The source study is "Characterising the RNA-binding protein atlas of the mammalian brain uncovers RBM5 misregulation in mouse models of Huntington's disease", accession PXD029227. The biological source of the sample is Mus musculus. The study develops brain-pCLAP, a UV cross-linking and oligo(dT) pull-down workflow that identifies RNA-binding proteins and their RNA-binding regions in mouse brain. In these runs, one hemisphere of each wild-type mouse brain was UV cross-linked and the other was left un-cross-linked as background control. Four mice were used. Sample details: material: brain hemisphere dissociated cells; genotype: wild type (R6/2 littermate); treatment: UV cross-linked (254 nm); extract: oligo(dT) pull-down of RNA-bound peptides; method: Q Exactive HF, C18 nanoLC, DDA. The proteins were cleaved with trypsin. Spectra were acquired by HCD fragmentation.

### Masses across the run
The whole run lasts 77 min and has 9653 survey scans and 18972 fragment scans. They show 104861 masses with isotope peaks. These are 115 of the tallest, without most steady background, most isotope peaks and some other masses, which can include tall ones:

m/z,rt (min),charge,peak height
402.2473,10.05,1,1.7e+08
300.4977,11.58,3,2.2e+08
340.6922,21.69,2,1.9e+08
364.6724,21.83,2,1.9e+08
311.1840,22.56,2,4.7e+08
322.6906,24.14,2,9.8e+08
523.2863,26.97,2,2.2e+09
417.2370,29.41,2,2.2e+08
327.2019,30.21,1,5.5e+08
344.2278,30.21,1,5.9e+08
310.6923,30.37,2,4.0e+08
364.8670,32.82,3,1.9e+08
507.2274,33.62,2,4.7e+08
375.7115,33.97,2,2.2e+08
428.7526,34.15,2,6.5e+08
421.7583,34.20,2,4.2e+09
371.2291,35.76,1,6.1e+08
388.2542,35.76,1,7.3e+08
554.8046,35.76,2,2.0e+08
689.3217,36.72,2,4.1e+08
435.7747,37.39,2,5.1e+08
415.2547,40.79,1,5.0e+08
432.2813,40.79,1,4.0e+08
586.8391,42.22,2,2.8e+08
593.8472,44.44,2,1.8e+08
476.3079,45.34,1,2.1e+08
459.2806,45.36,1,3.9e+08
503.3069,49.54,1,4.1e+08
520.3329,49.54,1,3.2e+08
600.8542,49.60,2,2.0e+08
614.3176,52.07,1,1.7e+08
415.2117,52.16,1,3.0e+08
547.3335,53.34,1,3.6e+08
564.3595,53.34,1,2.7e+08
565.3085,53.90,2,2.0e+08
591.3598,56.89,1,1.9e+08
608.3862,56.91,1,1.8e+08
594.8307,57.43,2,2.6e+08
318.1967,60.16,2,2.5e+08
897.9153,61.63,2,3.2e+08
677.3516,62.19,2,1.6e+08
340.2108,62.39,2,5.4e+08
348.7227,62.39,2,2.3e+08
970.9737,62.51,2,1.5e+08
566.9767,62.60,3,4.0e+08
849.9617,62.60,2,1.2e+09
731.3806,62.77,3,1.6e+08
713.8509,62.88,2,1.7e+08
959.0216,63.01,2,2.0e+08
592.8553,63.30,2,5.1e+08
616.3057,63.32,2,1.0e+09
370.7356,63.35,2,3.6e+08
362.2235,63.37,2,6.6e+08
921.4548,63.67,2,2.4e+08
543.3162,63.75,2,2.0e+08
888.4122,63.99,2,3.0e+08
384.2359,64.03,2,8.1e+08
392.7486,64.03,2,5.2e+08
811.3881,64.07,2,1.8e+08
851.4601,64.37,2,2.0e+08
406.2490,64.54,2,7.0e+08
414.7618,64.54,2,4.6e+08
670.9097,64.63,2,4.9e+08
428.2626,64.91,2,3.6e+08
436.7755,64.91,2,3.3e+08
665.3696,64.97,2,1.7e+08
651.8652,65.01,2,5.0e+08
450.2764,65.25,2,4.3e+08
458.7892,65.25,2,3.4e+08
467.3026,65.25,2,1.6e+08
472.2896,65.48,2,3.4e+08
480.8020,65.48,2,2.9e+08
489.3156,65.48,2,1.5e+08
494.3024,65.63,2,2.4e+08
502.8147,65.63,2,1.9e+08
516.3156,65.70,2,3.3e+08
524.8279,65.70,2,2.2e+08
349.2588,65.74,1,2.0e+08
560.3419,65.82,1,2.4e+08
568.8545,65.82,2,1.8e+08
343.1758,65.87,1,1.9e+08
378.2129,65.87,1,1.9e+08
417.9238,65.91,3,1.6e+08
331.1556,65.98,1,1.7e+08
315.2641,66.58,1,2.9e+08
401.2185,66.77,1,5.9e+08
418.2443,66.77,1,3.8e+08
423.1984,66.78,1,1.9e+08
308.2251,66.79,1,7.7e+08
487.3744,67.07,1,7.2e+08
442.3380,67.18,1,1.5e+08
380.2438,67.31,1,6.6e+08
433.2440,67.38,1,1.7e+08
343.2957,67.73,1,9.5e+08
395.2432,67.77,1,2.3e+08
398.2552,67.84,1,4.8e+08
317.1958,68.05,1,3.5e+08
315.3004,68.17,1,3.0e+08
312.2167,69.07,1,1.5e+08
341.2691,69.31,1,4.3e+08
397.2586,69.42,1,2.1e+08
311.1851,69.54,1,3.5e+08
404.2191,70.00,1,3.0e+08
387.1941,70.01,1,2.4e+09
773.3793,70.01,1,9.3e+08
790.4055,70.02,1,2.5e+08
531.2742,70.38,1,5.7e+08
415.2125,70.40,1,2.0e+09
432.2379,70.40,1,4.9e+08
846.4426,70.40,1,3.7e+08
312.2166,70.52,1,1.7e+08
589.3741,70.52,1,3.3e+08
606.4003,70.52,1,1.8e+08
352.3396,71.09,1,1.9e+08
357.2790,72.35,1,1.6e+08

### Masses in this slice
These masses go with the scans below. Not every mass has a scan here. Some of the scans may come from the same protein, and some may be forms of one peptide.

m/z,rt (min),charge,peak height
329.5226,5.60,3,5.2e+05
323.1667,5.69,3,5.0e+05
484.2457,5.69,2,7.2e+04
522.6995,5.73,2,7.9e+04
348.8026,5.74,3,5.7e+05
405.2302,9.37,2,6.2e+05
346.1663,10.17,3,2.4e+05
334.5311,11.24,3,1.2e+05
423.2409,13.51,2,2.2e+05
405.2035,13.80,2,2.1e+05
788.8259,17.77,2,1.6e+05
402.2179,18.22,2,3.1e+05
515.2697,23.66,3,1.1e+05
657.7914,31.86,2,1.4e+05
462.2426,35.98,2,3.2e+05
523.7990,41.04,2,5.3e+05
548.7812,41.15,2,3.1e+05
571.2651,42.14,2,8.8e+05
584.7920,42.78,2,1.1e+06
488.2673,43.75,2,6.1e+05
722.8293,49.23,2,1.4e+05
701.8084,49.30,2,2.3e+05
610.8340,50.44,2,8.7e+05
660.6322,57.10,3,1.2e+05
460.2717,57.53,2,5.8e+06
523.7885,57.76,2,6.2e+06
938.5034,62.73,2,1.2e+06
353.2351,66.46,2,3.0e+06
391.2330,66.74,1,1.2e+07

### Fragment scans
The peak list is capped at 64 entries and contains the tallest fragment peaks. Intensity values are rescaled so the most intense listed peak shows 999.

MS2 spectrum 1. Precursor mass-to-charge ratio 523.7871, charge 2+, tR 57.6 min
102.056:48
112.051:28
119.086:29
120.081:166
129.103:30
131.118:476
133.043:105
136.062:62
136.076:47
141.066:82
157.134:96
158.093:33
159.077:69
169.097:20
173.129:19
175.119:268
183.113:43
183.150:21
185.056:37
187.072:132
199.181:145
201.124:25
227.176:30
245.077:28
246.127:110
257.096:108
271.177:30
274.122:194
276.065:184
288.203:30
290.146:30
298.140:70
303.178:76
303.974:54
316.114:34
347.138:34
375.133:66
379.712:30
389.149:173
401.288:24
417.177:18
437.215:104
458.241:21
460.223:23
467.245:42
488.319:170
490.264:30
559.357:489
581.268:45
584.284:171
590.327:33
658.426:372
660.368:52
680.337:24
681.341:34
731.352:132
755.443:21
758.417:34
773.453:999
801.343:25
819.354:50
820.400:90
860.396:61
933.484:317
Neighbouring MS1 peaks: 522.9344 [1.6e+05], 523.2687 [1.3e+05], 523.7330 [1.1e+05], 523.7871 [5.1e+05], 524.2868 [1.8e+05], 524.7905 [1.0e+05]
Assigned peaks: 133.04 -> C(cam) immonium | 141.07 -> internal AS-H2O | 158.09 -> y1-NH3 | 159.08 -> internal AS | 173.13 -> internal SL-CO | 175.12 -> y1 | 183.11 -> internal SL-H2O | 199.18 -> internal LL-CO | 201.12 -> internal SL | 227.18 -> internal LL | 246.13 -> a2 | 271.18 -> y2-NH3 | 274.12 -> b2 | 276.07 -> internal C[+57.0215]D | 288.20 -> y2 | 375.13 -> internal C[+57.0215]DV | 389.15 -> b3 | 401.29 -> y3 | 458.24 -> y8-H2O²⁺ | 467.25 -> y8²⁺ | 488.32 -> y4 | 559.36 -> y5 | 658.43 -> y6 | 755.44 -> y7-H2O | 773.45 -> y7 | 933.48 -> y8
Suggested sequence: LC[+57.0215]DVASLLR (99%)
Protein: ELAV-like protein (Elavl2, B1AXZ5)

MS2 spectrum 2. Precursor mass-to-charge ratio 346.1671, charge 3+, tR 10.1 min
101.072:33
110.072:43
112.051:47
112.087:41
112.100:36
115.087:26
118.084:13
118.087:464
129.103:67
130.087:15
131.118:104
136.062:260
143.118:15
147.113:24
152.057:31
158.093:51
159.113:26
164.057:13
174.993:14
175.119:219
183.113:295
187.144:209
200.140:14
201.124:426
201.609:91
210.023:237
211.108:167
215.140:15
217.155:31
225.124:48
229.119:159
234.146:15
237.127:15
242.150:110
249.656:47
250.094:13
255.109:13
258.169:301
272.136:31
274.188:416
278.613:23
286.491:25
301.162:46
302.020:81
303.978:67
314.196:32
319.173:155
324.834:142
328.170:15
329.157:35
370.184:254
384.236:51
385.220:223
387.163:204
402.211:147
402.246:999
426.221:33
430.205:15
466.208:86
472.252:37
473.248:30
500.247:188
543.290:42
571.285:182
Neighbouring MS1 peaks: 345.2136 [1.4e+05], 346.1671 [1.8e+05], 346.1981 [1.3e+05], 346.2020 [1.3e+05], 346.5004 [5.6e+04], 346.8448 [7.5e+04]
Assigned peaks: 112.09 -> R-NH3 immonium | 158.09 -> y1-NH3 | 175.12 -> y1 | 255.11 -> b2-NH3 | 272.14 -> b2 | 301.16 -> y3-H2O | 319.17 -> y3 | 324.83 -> p-CH4SO³⁺ | 387.16 -> b3 | 402.21 -> y4-CH4SO | 466.21 -> y4 | 472.25 -> a4 | 473.25 -> y5-CH4SO | 500.25 -> b4 | 543.29 -> a5 | 571.29 -> b5
Suggested sequence: DRDLAM[+15.9949]GSR (99%)
Protein: Coiled-coil domain-containing protein 9B (Ccdc9b, A3KGF9)

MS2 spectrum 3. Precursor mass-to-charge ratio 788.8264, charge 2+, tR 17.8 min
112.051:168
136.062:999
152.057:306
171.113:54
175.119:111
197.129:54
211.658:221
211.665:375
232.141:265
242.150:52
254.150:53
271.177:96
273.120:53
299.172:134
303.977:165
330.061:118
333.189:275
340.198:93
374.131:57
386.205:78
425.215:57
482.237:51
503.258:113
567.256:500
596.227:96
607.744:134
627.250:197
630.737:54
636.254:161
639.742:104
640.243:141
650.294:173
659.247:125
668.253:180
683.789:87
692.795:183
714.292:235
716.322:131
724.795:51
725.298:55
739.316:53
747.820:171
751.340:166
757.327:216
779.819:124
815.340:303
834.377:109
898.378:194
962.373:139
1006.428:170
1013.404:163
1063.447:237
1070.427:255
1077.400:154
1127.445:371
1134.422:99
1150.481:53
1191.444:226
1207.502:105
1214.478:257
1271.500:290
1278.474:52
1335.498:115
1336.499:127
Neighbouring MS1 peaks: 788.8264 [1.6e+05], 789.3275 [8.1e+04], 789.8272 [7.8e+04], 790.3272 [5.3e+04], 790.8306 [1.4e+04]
Assigned peaks: 175.12 -> y1 | 232.14 -> y2 | 242.15 -> b3 | 271.18 -> a4 | 299.17 -> b4 | 333.19 -> y3 | 386.21 -> b5 | 425.22 -> b6-H2O | 482.24 -> b7-H2O | 596.23 -> y11²⁺ | 607.74 -> y12-CH4SO²⁺ | 630.74 -> y12-H2O²⁺ | 636.25 -> y13-CH4SO²⁺ | 639.74 -> y12²⁺ | 640.24 -> y12²⁺ M+1 | 659.25 -> y13-H2O²⁺ | 668.25 -> y13²⁺ | 692.80 -> y14-CH4SO²⁺ | 714.29 -> y6 | 724.80 -> y14²⁺ | 725.30 -> y14²⁺ M+1 | 779.82 -> p-H2O²⁺ | 815.34 -> y7 | 898.38 -> y8-CH4SO | 962.37 -> y8 | 1013.40 -> y9-CH4SO | 1070.43 -> y10-CH4SO | 1077.40 -> y9 | 1127.45 -> y11-CH4SO | 1134.42 -> y10 | 1191.44 -> y11 | 1214.48 -> y12-CH4SO | 1271.50 -> y13-CH4SO | 1278.47 -> y12 | 1335.50 -> y13 | 1336.50 -> y13 M+1
Suggested sequence: AGLGSGGDM[+15.9949]TMSM[+31.9898]TGR (45%) or AGLGSGGDM[+15.9949]TM[+31.9898]SMTGR (45%)
Protein: Coiled-coil domain-containing protein 9 (Ccdc9, Q8VC31)

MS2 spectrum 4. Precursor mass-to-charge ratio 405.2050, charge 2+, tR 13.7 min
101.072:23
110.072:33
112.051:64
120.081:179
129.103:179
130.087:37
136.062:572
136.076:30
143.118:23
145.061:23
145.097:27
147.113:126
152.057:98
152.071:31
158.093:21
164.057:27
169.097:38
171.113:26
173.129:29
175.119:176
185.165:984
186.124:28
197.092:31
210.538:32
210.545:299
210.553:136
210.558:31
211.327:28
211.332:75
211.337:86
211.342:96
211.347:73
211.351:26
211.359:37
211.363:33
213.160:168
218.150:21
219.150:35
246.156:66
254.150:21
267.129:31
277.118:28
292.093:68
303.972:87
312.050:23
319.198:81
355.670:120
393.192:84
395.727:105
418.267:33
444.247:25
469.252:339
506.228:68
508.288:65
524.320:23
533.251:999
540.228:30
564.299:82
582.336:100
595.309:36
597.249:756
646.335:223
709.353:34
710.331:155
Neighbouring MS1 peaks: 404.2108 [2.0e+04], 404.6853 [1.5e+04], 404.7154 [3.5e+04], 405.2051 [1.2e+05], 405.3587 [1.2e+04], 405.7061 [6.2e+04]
Assigned peaks: 158.09 -> y1-NH3 | 175.12 -> y1 | 185.17 -> a2 | 213.16 -> b2 | 246.16 -> y2 | 355.67 -> y6²⁺ | 393.19 -> y3 | 533.25 -> y5-CH4SO | 540.23 -> y4 | 597.25 -> y5 | 646.34 -> y6-CH4SO | 710.33 -> y6
Suggested sequence: VLGM[+15.9949]M[+15.9949]AR (99%)
Protein: CCR4-NOT transcription complex subunit 1 (Cnot1, Q6ZQ08)

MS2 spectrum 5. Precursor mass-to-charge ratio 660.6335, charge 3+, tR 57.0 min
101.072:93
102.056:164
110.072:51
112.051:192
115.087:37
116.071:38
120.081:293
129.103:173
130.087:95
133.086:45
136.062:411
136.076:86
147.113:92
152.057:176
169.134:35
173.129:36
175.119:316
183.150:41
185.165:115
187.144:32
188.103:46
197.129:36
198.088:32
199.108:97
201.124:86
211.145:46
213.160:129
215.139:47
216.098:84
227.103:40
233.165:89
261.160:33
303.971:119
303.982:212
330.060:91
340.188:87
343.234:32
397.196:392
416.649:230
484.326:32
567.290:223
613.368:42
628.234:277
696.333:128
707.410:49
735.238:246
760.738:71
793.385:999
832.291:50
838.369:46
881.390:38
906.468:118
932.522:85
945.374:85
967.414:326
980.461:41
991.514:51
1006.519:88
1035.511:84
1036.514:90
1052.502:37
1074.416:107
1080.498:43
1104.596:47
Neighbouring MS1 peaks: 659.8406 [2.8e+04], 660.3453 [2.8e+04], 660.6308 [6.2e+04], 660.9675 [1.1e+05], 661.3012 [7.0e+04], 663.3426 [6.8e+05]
Assigned peaks: none
Suggested sequence: no peptide assigned

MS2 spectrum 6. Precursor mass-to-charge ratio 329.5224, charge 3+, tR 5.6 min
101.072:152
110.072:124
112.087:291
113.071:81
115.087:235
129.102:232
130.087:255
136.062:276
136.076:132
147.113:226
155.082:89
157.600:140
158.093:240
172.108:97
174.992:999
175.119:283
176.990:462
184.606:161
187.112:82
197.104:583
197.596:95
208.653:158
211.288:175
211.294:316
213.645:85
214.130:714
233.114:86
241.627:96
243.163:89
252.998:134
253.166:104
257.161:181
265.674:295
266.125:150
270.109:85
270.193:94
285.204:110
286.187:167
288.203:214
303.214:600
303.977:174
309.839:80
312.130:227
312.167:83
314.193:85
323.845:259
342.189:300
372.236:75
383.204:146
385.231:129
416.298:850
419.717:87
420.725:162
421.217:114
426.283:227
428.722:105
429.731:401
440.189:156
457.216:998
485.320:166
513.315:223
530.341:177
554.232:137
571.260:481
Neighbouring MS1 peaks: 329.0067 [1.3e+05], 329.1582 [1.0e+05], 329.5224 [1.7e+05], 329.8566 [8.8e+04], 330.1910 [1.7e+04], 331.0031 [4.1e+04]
Assigned peaks: 101.07 -> Q immonium | 112.09 -> R-NH3 immonium | 129.10 -> y1-H2O | 130.09 -> y1-NH3 | 147.11 -> y1 | 197.10 -> b2-NH3 | 208.65 -> y3²⁺ | 214.13 -> b2 | 257.16 -> y4-NH3²⁺ | 265.67 -> y4²⁺ | 270.19 -> internal IR | 285.20 -> y2-H2O | 286.19 -> y2-NH3 | 303.21 -> y2 | 314.19 -> a3 | 323.85 -> p-NH3³⁺ | 342.19 -> b3 | 416.30 -> y3 | 420.73 -> b7²⁺ | 440.19 -> b4-NH3 | 457.22 -> b4 | 513.32 -> y4-NH3 | 530.34 -> y4 | 554.23 -> b5-NH3 | 571.26 -> b5
Suggested sequence: GRQDNIRK (99%)
Protein: Purine-rich element-binding protein gamma (Purg, Q8R4E6)

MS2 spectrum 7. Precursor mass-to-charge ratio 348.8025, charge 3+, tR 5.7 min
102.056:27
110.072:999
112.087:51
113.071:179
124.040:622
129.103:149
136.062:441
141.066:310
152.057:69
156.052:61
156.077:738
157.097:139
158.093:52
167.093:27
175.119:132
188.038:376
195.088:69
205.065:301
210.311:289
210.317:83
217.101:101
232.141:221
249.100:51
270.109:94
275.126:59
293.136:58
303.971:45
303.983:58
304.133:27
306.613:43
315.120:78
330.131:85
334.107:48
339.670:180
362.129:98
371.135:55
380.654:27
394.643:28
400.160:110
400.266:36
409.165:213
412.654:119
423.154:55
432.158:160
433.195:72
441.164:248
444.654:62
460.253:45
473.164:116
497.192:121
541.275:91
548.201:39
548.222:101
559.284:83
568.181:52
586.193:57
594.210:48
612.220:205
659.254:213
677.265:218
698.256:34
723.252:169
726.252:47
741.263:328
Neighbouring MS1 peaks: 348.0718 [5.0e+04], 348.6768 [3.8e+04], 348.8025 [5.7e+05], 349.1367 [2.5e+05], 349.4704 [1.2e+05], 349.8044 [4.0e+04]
Assigned peaks: 102.06 -> E immonium | 110.07 -> H immonium | 129.10 -> a2 | 156.08 -> y1 | 157.10 -> b2 | 217.10 -> y4-CH4SO²⁺ | 249.10 -> y4²⁺ | 275.13 -> y2-H2O | 293.14 -> y2 | 304.13 -> b3 | 306.61 -> y5²⁺ | 334.11 -> internal GM[+15.9949]E | 362.13 -> y6-H2O²⁺ | 371.14 -> y6²⁺ | 412.65 -> y7-CH4SO²⁺ | 433.20 -> y4-CH4SO | 441.16 -> y8-CH4SO²⁺ | 444.65 -> y7²⁺ | 473.16 -> y8²⁺ | 497.19 -> y4 | 548.20 -> b5 | 548.22 -> y5-CH4SO | 594.21 -> y5-H2O | 612.22 -> y5 | 677.27 -> y6-CH4SO | 723.25 -> y6-H2O | 741.26 -> y6
Suggested sequence: VGM[+15.9949]EDM[+15.9949]GHH (99%)
Protein: Tubulointerstitial nephritis antigen-like (Tinagl1, Q99JR5)

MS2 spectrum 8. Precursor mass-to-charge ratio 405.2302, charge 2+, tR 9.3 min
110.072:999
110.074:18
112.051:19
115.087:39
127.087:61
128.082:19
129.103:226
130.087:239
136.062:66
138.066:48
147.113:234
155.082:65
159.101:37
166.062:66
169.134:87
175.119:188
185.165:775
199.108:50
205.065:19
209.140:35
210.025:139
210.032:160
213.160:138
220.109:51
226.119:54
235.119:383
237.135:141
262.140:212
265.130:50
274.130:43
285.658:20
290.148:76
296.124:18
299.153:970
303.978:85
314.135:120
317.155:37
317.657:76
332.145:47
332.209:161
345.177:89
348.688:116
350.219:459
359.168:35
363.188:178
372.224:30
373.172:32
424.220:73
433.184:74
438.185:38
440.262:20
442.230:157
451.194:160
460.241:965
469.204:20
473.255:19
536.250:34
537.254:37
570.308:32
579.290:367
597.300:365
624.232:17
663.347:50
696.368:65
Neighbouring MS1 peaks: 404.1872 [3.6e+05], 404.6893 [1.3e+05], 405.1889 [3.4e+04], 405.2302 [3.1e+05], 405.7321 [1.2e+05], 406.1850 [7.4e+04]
Assigned peaks: 110.07 -> H immonium | 129.10 -> y1-H2O | 130.09 -> y1-NH3 | 147.11 -> y1 | 185.17 -> a2 | 199.11 -> internal PT | 209.14 -> internal VH-CO | 213.16 -> b2 | 235.12 -> internal HP | 237.14 -> internal VH | 262.14 -> y2 | 290.15 -> y5-H2O²⁺ | 296.12 -> internal PTD-H2O | 299.15 -> y5²⁺ | 314.14 -> internal PTD | 332.21 -> b3-H2O | 345.18 -> y3-H2O | 348.69 -> y6²⁺ | 350.22 -> b3 | 363.19 -> y3 | 442.23 -> y4-H2O | 451.19 -> internal HPTD | 460.24 -> y4 | 579.29 -> y5-H2O | 597.30 -> y5 | 663.35 -> b6 | 696.37 -> y6
Suggested sequence: LVHPTDK (99%)
Protein: Cytoplasmic FMR1-interacting protein 2 (Cyfip2, Q5SQX6) (or a close relative)

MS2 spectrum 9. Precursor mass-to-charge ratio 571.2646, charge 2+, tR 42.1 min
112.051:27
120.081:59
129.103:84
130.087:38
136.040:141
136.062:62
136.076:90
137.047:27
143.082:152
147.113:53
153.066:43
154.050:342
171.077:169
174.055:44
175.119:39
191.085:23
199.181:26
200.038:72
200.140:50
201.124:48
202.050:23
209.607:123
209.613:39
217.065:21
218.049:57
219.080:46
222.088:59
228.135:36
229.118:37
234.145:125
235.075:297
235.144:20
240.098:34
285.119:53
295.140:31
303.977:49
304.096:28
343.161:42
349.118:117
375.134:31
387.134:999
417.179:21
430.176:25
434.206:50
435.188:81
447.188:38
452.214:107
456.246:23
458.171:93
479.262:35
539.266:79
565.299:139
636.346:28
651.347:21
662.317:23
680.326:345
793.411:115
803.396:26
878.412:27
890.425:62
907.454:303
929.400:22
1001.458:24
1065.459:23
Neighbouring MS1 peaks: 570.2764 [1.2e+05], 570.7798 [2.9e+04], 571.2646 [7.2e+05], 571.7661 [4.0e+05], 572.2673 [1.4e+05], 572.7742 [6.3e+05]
Assigned peaks: 129.10 -> y1-H2O | 130.09 -> y1-NH3 | 147.11 -> y1 | 171.08 -> b2-CH4SO | 217.07 -> b2-H2O | 234.15 -> y2 | 235.08 -> b2 | 285.12 -> b3-CH4SO | 343.16 -> internal NID | 349.12 -> b3 | 434.21 -> y3-H2O | 435.19 -> y3-NH3 | 447.19 -> internal DLW[+31.9898] | 452.21 -> y3 | 456.25 -> internal NIDL | 539.27 -> p-CH4SO²⁺ | 565.30 -> y4 | 662.32 -> y5-H2O | 680.33 -> y5 | 793.41 -> y6 | 890.43 -> y7-NH3 | 907.45 -> y7
Suggested sequence: SM[+15.9949]NIDLW[+31.9898]SK (90%)
Protein: Leucine-rich PPR motif-containing protein, mitochondrial (Lrpprc, Q6PB66)

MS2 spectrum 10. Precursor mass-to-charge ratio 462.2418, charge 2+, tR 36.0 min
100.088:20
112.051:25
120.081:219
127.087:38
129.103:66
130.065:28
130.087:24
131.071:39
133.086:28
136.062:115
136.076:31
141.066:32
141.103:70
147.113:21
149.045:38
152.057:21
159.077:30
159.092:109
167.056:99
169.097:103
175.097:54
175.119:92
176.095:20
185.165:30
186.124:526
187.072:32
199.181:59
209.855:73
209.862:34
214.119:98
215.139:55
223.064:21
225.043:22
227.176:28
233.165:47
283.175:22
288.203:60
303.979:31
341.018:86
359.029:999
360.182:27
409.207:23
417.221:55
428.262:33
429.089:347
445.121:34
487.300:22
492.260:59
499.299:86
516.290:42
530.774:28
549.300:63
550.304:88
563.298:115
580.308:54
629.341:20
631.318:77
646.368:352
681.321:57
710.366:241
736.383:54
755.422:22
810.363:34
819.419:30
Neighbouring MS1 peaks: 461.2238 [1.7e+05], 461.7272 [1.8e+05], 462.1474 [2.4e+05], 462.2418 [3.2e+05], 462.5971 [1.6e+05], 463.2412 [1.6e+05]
Assigned peaks: 120.08 -> F immonium | 175.12 -> y1 | 186.12 -> a2 | 214.12 -> b2 | 288.20 -> y2 | 428.26 -> y4-CH4SO | 492.26 -> y4 | 499.30 -> y5-CH4SO | 563.30 -> y5 | 646.37 -> y6-CH4SO | 710.37 -> y6
Suggested sequence: NVFAGM[+15.9949]IR (98%)
Protein: Leucine-rich repeat transmembrane neuronal protein 3 (Lrrtm3, Q8BZ81)

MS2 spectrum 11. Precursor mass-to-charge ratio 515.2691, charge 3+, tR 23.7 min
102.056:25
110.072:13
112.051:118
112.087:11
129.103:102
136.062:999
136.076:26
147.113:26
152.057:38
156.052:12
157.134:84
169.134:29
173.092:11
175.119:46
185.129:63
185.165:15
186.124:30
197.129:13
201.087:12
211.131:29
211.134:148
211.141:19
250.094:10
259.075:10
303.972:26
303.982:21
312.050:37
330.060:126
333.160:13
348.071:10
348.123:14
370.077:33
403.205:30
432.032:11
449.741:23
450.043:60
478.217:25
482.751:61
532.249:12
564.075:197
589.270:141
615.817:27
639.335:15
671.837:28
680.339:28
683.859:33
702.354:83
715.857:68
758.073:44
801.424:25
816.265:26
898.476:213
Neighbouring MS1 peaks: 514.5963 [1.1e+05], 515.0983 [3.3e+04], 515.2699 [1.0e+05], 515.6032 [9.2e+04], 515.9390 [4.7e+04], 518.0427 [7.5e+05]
Assigned peaks: 102.06 -> E immonium | 112.09 -> R-NH3 immonium | 157.13 -> a2 | 175.12 -> y1 | 185.13 -> b2 | 333.16 -> internal M[+15.9949]GK | 348.12 -> internal AEM[+15.9949] | 403.21 -> y3 | 449.74 -> y8²⁺ | 532.25 -> y4 | 589.27 -> y5 | 615.82 -> y11²⁺ | 680.34 -> y12²⁺ | 683.86 -> y13-CH4SO²⁺ | 702.35 -> y6 | 715.86 -> y13²⁺ | 801.42 -> y7 | 898.48 -> y8
Suggested sequence: IAEM[+15.9949]GKPVLGENNR (99%)
Protein: Sodium/calcium exchanger 2 (Slc8a2, Q8K596)

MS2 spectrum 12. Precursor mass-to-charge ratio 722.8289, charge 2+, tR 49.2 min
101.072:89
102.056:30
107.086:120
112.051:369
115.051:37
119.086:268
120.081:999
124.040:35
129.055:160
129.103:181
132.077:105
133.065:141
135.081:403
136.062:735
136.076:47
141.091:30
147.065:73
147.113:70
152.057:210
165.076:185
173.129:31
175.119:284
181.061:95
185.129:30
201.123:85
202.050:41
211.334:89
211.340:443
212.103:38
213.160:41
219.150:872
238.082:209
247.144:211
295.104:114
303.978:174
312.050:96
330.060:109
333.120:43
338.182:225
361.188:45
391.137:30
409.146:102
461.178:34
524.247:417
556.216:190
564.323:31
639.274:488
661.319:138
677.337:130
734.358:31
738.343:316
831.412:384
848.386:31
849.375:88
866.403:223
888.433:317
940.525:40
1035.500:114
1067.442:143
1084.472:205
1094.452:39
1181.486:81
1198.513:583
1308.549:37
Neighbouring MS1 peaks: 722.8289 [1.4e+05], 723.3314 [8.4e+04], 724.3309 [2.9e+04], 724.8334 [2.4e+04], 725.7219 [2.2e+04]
Assigned peaks: 101.07 -> Q immonium | 102.06 -> E immonium | 120.08 -> F immonium | 136.08 -> Y immonium | 175.12 -> y1 | 219.15 -> a2 | 247.14 -> b2 | 333.12 -> internal NW[+31.9898] | 338.18 -> y2 | 361.19 -> b3 | 461.18 -> internal NW[+31.9898]Q | 524.25 -> y4 | 639.27 -> y5 | 738.34 -> y6 | 848.39 -> y7-H2O | 849.38 -> y7-NH3 | 866.40 -> y7 | 1067.44 -> y8-NH3 | 1084.47 -> y8 | 1181.49 -> y9-NH3 | 1198.51 -> y9
Suggested sequence: FVNW[+31.9898]QVDGEYR (90%)
Protein: Mitochondrial import receptor subunit TOM40 homolog (Tomm40, Q9QYA2)

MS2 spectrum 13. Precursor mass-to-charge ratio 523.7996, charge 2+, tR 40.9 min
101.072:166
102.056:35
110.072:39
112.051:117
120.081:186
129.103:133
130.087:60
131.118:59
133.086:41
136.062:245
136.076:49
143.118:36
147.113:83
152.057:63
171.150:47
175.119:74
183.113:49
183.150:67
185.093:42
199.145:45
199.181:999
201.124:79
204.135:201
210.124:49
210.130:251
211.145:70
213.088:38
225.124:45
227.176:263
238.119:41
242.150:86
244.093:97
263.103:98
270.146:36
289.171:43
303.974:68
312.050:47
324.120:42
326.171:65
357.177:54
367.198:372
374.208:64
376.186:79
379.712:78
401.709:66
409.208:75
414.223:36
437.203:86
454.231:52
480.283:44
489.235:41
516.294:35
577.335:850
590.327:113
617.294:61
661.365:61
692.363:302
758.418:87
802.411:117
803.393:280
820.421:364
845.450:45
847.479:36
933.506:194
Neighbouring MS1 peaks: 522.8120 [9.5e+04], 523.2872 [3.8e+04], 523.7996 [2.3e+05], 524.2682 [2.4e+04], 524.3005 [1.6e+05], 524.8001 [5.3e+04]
Assigned peaks: 101.07 -> Q immonium | 129.10 -> y1-H2O | 130.09 -> y1-NH3 | 136.08 -> Y immonium | 147.11 -> y1 | 183.15 -> internal PI-CO | 185.09 -> internal DP-CO | 199.18 -> a2 | 204.14 -> y2 | 211.15 -> internal PI | 213.09 -> internal DP | 227.18 -> b2 | 242.15 -> internal LQ | 244.09 -> internal QD | 289.17 -> y5²⁺ | 326.17 -> internal DPI | 357.18 -> internal LQD | 367.20 -> y3 | 374.21 -> internal PIY | 401.71 -> y7-H2O²⁺ | 454.23 -> internal LQDP | 480.28 -> y4 | 489.24 -> internal DPIY | 577.34 -> y5 | 692.36 -> y6 | 802.41 -> y7-H2O | 803.39 -> y7-NH3 | 820.42 -> y7 | 933.51 -> y8
Suggested sequence: ILQDPIYGK (99%)
Protein: Vacuolar protein sorting-associated protein 8 homolog (Vps8, Q0P5W1)

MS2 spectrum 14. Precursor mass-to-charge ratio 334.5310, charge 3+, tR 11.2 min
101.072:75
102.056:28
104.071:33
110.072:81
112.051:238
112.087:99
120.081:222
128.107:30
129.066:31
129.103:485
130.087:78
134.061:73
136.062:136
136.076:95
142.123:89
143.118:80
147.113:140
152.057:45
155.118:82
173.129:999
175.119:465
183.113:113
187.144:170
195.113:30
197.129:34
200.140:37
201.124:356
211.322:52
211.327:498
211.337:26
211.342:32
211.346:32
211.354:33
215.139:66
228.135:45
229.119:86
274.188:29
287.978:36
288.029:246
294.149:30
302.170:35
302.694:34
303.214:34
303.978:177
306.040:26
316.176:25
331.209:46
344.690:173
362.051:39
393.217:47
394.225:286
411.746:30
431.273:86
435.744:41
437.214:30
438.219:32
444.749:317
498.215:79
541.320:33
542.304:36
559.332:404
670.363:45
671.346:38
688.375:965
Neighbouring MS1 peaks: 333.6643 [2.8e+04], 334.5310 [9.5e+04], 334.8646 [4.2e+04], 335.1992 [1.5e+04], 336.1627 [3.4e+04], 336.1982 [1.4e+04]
Assigned peaks: 101.07 -> Q immonium | 102.06 -> E immonium | 112.09 -> R-NH3 immonium | 175.12 -> y1 | 187.14 -> a2 | 197.13 -> b2-H2O | 215.14 -> b2 | 303.21 -> y2 | 344.69 -> y5²⁺ | 394.23 -> y6²⁺ | 431.27 -> y3 | 435.74 -> y7-H2O²⁺ | 444.75 -> y7²⁺ | 541.32 -> y4-H2O | 542.30 -> y4-NH3 | 559.33 -> y4 | 670.36 -> y5-H2O | 671.35 -> y5-NH3 | 688.38 -> y5
Suggested sequence: ITVEQQKR (99%)
Protein: Ras-related protein Rab-8A (Rab8a, P55258)

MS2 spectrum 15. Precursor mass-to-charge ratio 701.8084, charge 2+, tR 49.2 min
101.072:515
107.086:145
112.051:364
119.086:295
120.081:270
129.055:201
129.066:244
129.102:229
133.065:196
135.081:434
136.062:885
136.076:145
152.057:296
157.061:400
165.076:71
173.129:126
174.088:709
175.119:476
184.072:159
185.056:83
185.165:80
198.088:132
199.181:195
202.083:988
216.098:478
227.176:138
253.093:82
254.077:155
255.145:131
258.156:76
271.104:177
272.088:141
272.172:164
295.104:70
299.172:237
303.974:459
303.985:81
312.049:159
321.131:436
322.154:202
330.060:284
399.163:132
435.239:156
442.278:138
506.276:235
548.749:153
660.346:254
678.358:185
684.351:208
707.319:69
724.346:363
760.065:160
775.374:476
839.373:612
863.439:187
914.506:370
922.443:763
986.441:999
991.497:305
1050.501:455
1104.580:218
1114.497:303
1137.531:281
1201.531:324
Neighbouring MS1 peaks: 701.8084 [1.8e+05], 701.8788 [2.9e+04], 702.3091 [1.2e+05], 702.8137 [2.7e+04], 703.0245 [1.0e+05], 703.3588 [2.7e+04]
Assigned peaks: 101.07 -> Q immonium | 120.08 -> F immonium | 174.09 -> a2 | 175.12 -> y1 | 184.07 -> b2-H2O | 185.06 -> b2-NH3 | 202.08 -> b2 | 258.16 -> y2-CH4SO | 271.10 -> b3-H2O | 272.09 -> b3-NH3 | 322.15 -> y2 | 399.16 -> b4-H2O | 435.24 -> y3 | 442.28 -> y4-CH4SO | 506.28 -> y4 | 548.75 -> y8-H2O²⁺ | 660.35 -> y5-CH4SO | 707.32 -> y5-NH3 | 724.35 -> y5 | 775.37 -> y6-CH4SO | 839.37 -> y6 | 922.44 -> y7-CH4SO | 986.44 -> y7 | 1050.50 -> y8-CH4SO | 1114.50 -> y8 | 1137.53 -> y9-CH4SO | 1201.53 -> y9
Suggested sequence: NSSQFDW[+31.9898]ALM[+15.9949]R (90%)
Protein: Leucine-rich PPR motif-containing protein, mitochondrial (Lrpprc, Q6PB66)

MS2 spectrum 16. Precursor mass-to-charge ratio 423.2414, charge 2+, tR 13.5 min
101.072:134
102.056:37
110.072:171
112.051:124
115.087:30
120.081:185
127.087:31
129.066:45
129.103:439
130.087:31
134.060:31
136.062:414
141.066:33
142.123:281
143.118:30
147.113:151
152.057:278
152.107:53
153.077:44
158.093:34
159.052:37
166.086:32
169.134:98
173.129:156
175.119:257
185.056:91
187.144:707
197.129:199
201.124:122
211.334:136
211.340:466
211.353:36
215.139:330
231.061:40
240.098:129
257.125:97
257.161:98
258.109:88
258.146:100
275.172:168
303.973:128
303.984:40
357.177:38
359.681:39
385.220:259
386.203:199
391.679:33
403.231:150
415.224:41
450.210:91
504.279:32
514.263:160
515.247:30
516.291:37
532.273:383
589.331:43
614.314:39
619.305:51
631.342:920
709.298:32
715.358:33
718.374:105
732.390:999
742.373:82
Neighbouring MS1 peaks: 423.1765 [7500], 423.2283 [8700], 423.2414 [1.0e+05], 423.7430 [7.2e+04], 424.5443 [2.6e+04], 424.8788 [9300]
Against scan 14, the neutral mass is about 156.10 Da lighter. Recurring here: that scan's b2. Shifted by that mass: that scan's y2 to 147.11 (y1 here), y3 to 275.17 (y2 here), y4 to 403.23 (y3 here), y5 to 532.27 (y4 here).
Assigned peaks: 101.07 -> Q immonium | 102.06 -> E immonium | 129.10 -> y1-H2O | 130.09 -> y1-NH3 | 147.11 -> y1 | 173.13 -> internal TV-CO | 187.14 -> a2 | 197.13 -> b2-H2O | 201.12 -> internal TV | 215.14 -> b2 | 240.10 -> internal EQ-H2O | 257.13 -> internal QQ | 257.16 -> y2-H2O | 258.11 -> internal EQ | 258.15 -> y2-NH3 | 275.17 -> y2 | 357.18 -> internal VEQ | 385.22 -> y3-H2O | 386.20 -> y3-NH3 | 403.23 -> y3 | 514.26 -> y4-H2O | 515.25 -> y4-NH3 | 532.27 -> y4 | 614.31 -> y5-NH3 | 631.34 -> y5 | 715.36 -> y6-NH3 | 732.39 -> y6
Suggested sequence: ITVEQQK (99%)
Protein: Ras-related protein Rab-8A (Rab8a, P55258)

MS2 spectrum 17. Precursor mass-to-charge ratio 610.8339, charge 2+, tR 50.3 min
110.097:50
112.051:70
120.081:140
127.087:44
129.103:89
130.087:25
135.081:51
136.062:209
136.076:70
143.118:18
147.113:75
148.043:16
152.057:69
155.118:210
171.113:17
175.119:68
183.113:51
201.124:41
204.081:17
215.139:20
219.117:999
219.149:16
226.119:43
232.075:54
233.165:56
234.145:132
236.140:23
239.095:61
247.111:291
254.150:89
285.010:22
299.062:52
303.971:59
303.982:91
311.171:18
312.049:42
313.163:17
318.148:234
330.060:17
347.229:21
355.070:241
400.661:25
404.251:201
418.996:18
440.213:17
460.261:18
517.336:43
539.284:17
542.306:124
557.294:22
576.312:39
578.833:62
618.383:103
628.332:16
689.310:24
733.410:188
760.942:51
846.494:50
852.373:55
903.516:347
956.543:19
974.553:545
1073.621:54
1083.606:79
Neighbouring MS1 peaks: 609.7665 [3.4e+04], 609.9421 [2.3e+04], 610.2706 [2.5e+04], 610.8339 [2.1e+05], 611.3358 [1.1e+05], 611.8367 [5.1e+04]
Assigned peaks: 129.10 -> y1-H2O | 130.09 -> y1-NH3 | 143.12 -> internal VA-CO | 147.11 -> y1 | 171.11 -> internal VA | 183.11 -> b2-CH4SO | 201.12 -> internal LS | 215.14 -> internal TI | 219.12 -> a2 | 234.15 -> y2 | 247.11 -> b2 | 254.15 -> b3-CH4SO | 311.17 -> b4-CH4SO | 318.15 -> b3 | 347.23 -> y3 | 404.25 -> y4 | 517.34 -> y5 | 539.28 -> b6-CH4SO | 578.83 -> p-CH4SO²⁺ | 618.38 -> y6 | 733.41 -> y7 | 846.49 -> y8 | 903.52 -> y9 | 956.54 -> y10-H2O | 974.55 -> y10 | 1073.62 -> y11
Suggested sequence: M[+15.9949]VAGLDTIGLSK (99%)
Protein: Leucine-rich PPR motif-containing protein, mitochondrial (Lrpprc, Q6PB66)

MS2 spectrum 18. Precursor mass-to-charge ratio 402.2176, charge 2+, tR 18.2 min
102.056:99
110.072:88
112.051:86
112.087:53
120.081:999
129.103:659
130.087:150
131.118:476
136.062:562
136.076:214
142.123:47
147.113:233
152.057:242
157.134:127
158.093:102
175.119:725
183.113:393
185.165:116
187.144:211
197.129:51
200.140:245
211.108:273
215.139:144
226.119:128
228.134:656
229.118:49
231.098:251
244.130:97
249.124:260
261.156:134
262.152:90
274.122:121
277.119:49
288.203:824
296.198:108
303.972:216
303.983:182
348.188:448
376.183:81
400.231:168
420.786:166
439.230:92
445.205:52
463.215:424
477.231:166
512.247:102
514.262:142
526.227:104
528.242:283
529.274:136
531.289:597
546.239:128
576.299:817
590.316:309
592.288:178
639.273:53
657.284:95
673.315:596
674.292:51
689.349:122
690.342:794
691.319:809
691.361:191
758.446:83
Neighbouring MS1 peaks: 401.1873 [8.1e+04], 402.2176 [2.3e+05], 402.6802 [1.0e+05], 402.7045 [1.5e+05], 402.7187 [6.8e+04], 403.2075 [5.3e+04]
Assigned peaks: 129.10 -> y1-H2O | 130.09 -> y1-NH3 | 147.11 -> y1 | 200.14 -> a2 | 211.11 -> b2-NH3 | 228.13 -> b2 | 244.13 -> y2-NH3 | 261.16 -> y2 | 348.19 -> y3 | 445.21 -> y4-H2O | 463.22 -> y4 | 576.30 -> y5 | 673.32 -> y6-NH3 | 690.34 -> y6
Suggested sequence: LNLDSNK (99%)
Protein: Leucine-rich repeat transmembrane neuronal protein 3 (Lrrtm3, Q8BZ81) (or a close relative)

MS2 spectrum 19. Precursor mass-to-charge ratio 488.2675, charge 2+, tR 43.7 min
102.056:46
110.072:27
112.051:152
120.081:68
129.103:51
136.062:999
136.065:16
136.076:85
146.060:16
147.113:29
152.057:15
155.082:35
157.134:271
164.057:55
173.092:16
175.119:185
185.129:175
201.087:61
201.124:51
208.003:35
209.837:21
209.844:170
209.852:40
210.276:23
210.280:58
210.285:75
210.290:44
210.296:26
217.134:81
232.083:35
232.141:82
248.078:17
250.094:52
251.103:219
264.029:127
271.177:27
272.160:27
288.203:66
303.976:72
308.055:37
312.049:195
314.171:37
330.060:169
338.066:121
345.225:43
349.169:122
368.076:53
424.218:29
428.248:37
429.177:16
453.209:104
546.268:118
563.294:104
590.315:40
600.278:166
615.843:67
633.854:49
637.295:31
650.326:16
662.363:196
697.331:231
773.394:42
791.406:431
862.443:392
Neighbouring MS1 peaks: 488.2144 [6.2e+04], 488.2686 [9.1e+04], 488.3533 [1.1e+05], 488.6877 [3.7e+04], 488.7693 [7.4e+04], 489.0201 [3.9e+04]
Assigned peaks: 102.06 -> E immonium | 157.13 -> a2 | 175.12 -> y1 | 185.13 -> b2 | 232.14 -> y2 | 314.17 -> b3 | 345.23 -> y3 | 546.27 -> y4-NH3 | 563.29 -> y4 | 662.36 -> y5 | 773.39 -> y6-H2O | 791.41 -> y6 | 862.44 -> y7
Suggested sequence: IAEVW[+31.9898]IGR (90%)
Protein: Purine-rich element-binding protein gamma (Purg, Q8R4E6)

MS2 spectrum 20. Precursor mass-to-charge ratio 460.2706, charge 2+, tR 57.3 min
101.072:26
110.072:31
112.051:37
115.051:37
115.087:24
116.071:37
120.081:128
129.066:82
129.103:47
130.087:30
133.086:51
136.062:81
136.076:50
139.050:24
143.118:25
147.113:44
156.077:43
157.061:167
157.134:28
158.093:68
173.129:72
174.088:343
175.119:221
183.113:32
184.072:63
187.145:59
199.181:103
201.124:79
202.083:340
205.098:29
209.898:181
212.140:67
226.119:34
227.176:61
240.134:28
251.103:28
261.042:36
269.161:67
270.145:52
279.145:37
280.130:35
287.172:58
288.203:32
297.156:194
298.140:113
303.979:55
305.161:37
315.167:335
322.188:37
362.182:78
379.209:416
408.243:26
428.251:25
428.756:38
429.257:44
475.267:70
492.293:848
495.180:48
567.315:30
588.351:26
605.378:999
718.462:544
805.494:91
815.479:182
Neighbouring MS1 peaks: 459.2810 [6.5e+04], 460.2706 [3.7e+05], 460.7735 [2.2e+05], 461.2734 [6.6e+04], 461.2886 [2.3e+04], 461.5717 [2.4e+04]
Assigned peaks: 120.08 -> F immonium | 158.09 -> y1-NH3 | 173.13 -> internal SL-CO | 174.09 -> a2 | 175.12 -> y1 | 183.11 -> internal SL-H2O | 184.07 -> b2-H2O | 199.18 -> internal LI-CO | 201.12 -> internal SL | 202.08 -> b2 | 205.10 -> internal GF | 227.18 -> internal LI | 287.17 -> a3 | 297.16 -> b3-H2O | 298.14 -> b3-NH3 | 305.16 -> y2-NH3 | 315.17 -> b3 | 322.19 -> y2 | 362.18 -> y3-NH3 | 379.21 -> y3 | 428.25 -> b4 | 475.27 -> y4-NH3 | 492.29 -> y4 | 588.35 -> y5-NH3 | 605.38 -> y5 | 718.46 -> y6 | 805.49 -> y7
Suggested sequence: NSLILGFR (99%)
Protein: Leucine-rich PPR motif-containing protein, mitochondrial (Lrpprc, Q6PB66)

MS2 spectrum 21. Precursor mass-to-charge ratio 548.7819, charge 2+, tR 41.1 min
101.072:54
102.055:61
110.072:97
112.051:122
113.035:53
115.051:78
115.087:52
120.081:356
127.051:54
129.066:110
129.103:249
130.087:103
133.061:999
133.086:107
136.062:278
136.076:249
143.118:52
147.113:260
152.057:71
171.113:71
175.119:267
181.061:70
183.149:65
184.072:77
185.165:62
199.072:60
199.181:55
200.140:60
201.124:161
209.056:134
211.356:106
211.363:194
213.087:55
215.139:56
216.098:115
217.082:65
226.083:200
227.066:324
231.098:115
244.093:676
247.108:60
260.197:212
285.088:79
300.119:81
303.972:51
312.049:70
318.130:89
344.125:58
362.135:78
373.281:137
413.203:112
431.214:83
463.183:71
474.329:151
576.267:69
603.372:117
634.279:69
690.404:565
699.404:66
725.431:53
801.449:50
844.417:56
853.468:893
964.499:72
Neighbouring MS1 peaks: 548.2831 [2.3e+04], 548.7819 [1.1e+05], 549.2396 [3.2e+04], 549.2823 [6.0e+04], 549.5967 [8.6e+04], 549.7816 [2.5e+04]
Assigned peaks: 101.07 -> Q immonium | 102.06 -> E immonium | 129.10 -> y1-H2O | 130.09 -> y1-NH3 | 136.08 -> Y immonium | 147.11 -> y1 | 199.07 -> internal SE-H2O | 213.09 -> internal ET-H2O | 215.14 -> internal TL | 216.10 -> a2 | 217.08 -> internal SE | 226.08 -> b2-H2O | 227.07 -> b2-NH3 | 231.10 -> internal ET | 244.09 -> b2 | 260.20 -> y2 | 300.12 -> internal SET-H2O | 318.13 -> internal SET | 373.28 -> y3 | 431.21 -> internal SETL | 474.33 -> y4 | 603.37 -> y5 | 690.40 -> y6 | 853.47 -> y7 | 964.50 -> y8-NH3
Suggested sequence: DQYSETLLK (99%)
Protein: Exocyst complex component 6B (Exoc6b, A6H5Z3)

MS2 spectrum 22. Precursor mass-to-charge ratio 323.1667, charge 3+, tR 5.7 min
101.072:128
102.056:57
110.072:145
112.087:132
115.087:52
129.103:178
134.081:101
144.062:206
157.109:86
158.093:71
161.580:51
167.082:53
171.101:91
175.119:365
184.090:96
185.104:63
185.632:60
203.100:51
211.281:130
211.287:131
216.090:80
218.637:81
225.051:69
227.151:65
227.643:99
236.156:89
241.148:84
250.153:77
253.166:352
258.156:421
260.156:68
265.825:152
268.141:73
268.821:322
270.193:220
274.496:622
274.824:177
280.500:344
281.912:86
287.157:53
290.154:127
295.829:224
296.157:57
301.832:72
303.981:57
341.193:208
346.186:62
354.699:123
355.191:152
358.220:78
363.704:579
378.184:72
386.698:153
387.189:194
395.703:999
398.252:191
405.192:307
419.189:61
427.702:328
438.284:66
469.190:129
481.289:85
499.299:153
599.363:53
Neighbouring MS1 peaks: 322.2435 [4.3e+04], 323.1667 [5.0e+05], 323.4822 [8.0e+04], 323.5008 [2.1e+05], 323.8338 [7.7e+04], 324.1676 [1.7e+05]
Assigned peaks: 101.07 -> Q immonium | 112.09 -> R-NH3 immonium | 157.11 -> y1-H2O | 158.09 -> y1-NH3 | 161.58 -> y2²⁺ | 175.12 -> y1 | 241.15 -> b4-H2O²⁺ | 250.15 -> b4²⁺ | 253.17 -> b2-NH3 | 258.16 -> y2-CH4SO | 270.19 -> b2 | 301.83 -> p-CH4SO³⁺ | 395.70 -> y6-CH4SO²⁺ | 398.25 -> b3 | 405.19 -> y3-CH4SO | 419.19 -> y6-NH3²⁺ | 427.70 -> y6²⁺ | 469.19 -> y3 | 481.29 -> b4-H2O | 499.30 -> b4
Suggested sequence: IRQTM[+15.9949]M[+15.9949]R (99%)
Protein: Purine-rich element-binding protein gamma (Purg, Q8R4E6)

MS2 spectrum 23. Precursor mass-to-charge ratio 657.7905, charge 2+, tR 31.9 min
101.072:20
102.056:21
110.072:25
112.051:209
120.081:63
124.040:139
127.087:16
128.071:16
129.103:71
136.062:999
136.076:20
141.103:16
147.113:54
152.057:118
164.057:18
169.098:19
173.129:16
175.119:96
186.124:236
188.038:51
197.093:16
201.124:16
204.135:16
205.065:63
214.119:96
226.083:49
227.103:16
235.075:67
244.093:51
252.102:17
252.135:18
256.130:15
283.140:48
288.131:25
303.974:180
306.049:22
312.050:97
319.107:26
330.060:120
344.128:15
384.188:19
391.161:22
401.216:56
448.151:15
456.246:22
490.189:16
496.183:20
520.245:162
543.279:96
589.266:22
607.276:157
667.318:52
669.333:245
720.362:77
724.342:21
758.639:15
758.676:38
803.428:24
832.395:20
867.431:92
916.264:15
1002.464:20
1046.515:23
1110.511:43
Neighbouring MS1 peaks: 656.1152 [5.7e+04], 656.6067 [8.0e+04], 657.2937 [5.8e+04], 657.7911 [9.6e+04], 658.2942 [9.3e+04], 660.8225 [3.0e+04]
Assigned peaks: 102.06 -> E immonium | 120.08 -> F immonium | 129.10 -> y1-H2O | 147.11 -> y1 | 205.07 -> b2 | 319.11 -> b3 | 448.15 -> b4 | 456.25 -> y4-CH4SO | 520.25 -> y4 | 543.28 -> y5-CH4SO | 589.27 -> y5-H2O | 607.28 -> y5 | 720.36 -> y6 | 803.43 -> y7-CH4SO | 867.43 -> y7 | 1046.52 -> y9-CH4SO | 1110.51 -> y9
Suggested sequence: GM[+15.9949]NEFISPM[+15.9949]EK (99%)
Protein: Vacuolar protein sorting-associated protein 8 homolog (Vps8, Q0P5W1)

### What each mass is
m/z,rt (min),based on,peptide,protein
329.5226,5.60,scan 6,GRQDNIRK,Purg
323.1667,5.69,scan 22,IRQTM[+15.9949]M[+15.9949]R,Purg
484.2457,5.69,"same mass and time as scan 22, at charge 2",IRQTM[+15.9949]M[+15.9949]R,Purg
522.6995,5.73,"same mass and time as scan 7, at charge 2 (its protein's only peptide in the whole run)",VGM[+15.9949]EDM[+15.9949]GHH,Tinagl1 (rests on one peptide)
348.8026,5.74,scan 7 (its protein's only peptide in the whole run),VGM[+15.9949]EDM[+15.9949]GHH,Tinagl1 (rests on one peptide)
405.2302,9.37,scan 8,LVHPTDK,Cyfip2 (or a close relative)
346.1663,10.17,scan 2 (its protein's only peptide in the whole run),DRDLAM[+15.9949]GSR,Ccdc9b (rests on one peptide)
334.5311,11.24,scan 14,ITVEQQKR,Rab8a
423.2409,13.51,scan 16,ITVEQQK,Rab8a
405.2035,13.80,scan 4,VLGM[+15.9949]M[+15.9949]AR,Cnot1
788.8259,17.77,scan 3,AGLGSGGDM[+15.9949]TMSM[+31.9898]TGR (site uncertain),Ccdc9
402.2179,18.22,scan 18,LNLDSNK,Lrrtm3 (or a close relative)
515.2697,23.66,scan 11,IAEM[+15.9949]GKPVLGENNR,Slc8a2
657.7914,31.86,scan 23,GM[+15.9949]NEFISPM[+15.9949]EK,Vps8
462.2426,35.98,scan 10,NVFAGM[+15.9949]IR,Lrrtm3
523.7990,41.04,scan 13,ILQDPIYGK,Vps8
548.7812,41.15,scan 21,DQYSETLLK,Exoc6b
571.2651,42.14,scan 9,SM[+15.9949]NIDLW[+31.9898]SK,Lrpprc
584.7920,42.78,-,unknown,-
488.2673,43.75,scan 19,IAEVW[+31.9898]IGR,Purg
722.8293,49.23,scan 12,FVNW[+31.9898]QVDGEYR,Tomm40
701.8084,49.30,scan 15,NSSQFDW[+31.9898]ALM[+15.9949]R,Lrpprc
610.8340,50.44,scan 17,M[+15.9949]VAGLDTIGLSK,Lrpprc
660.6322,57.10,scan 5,unknown,-
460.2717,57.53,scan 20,NSLILGFR,Lrpprc
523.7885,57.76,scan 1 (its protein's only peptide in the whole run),LC[+57.0215]DVASLLR,Elavl2 (rests on one peptide)
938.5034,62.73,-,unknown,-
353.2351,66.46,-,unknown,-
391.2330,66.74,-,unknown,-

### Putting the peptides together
- Scans 6, 19 and 22: 3 peptides of Purine-rich element-binding protein gamma (Purg, Q8R4E6). These scans cover residues 90-105 and 201-207 of its 350 residues.
- Scans 9, 15, 17 and 20: 4 peptides of Leucine-rich PPR motif-containing protein, mitochondrial (Lrpprc, Q6PB66). These scans cover residues 78-88, 541-548, 550-558 and 1163-1174 of its 1392 residues.
- Scans 10 and 18: 2 peptides of Leucine-rich repeat transmembrane neuronal protein 3 (Lrrtm3, Q8BZ81). These scans cover residues 199-206 and 283-289 of its 582 residues. 1 of the peptides could also come from a close relative.
- Scans 13 and 23: 2 peptides of Vacuolar protein sorting-associated protein 8 homolog (Vps8, Q0P5W1). These scans cover residues 687-697 and 1192-1200 of its 1427 residues.
- Scans 14 and 16: 2 peptides of Ras-related protein Rab-8A (Rab8a, P55258). These scans cover residues 191-198 of its 207 residues.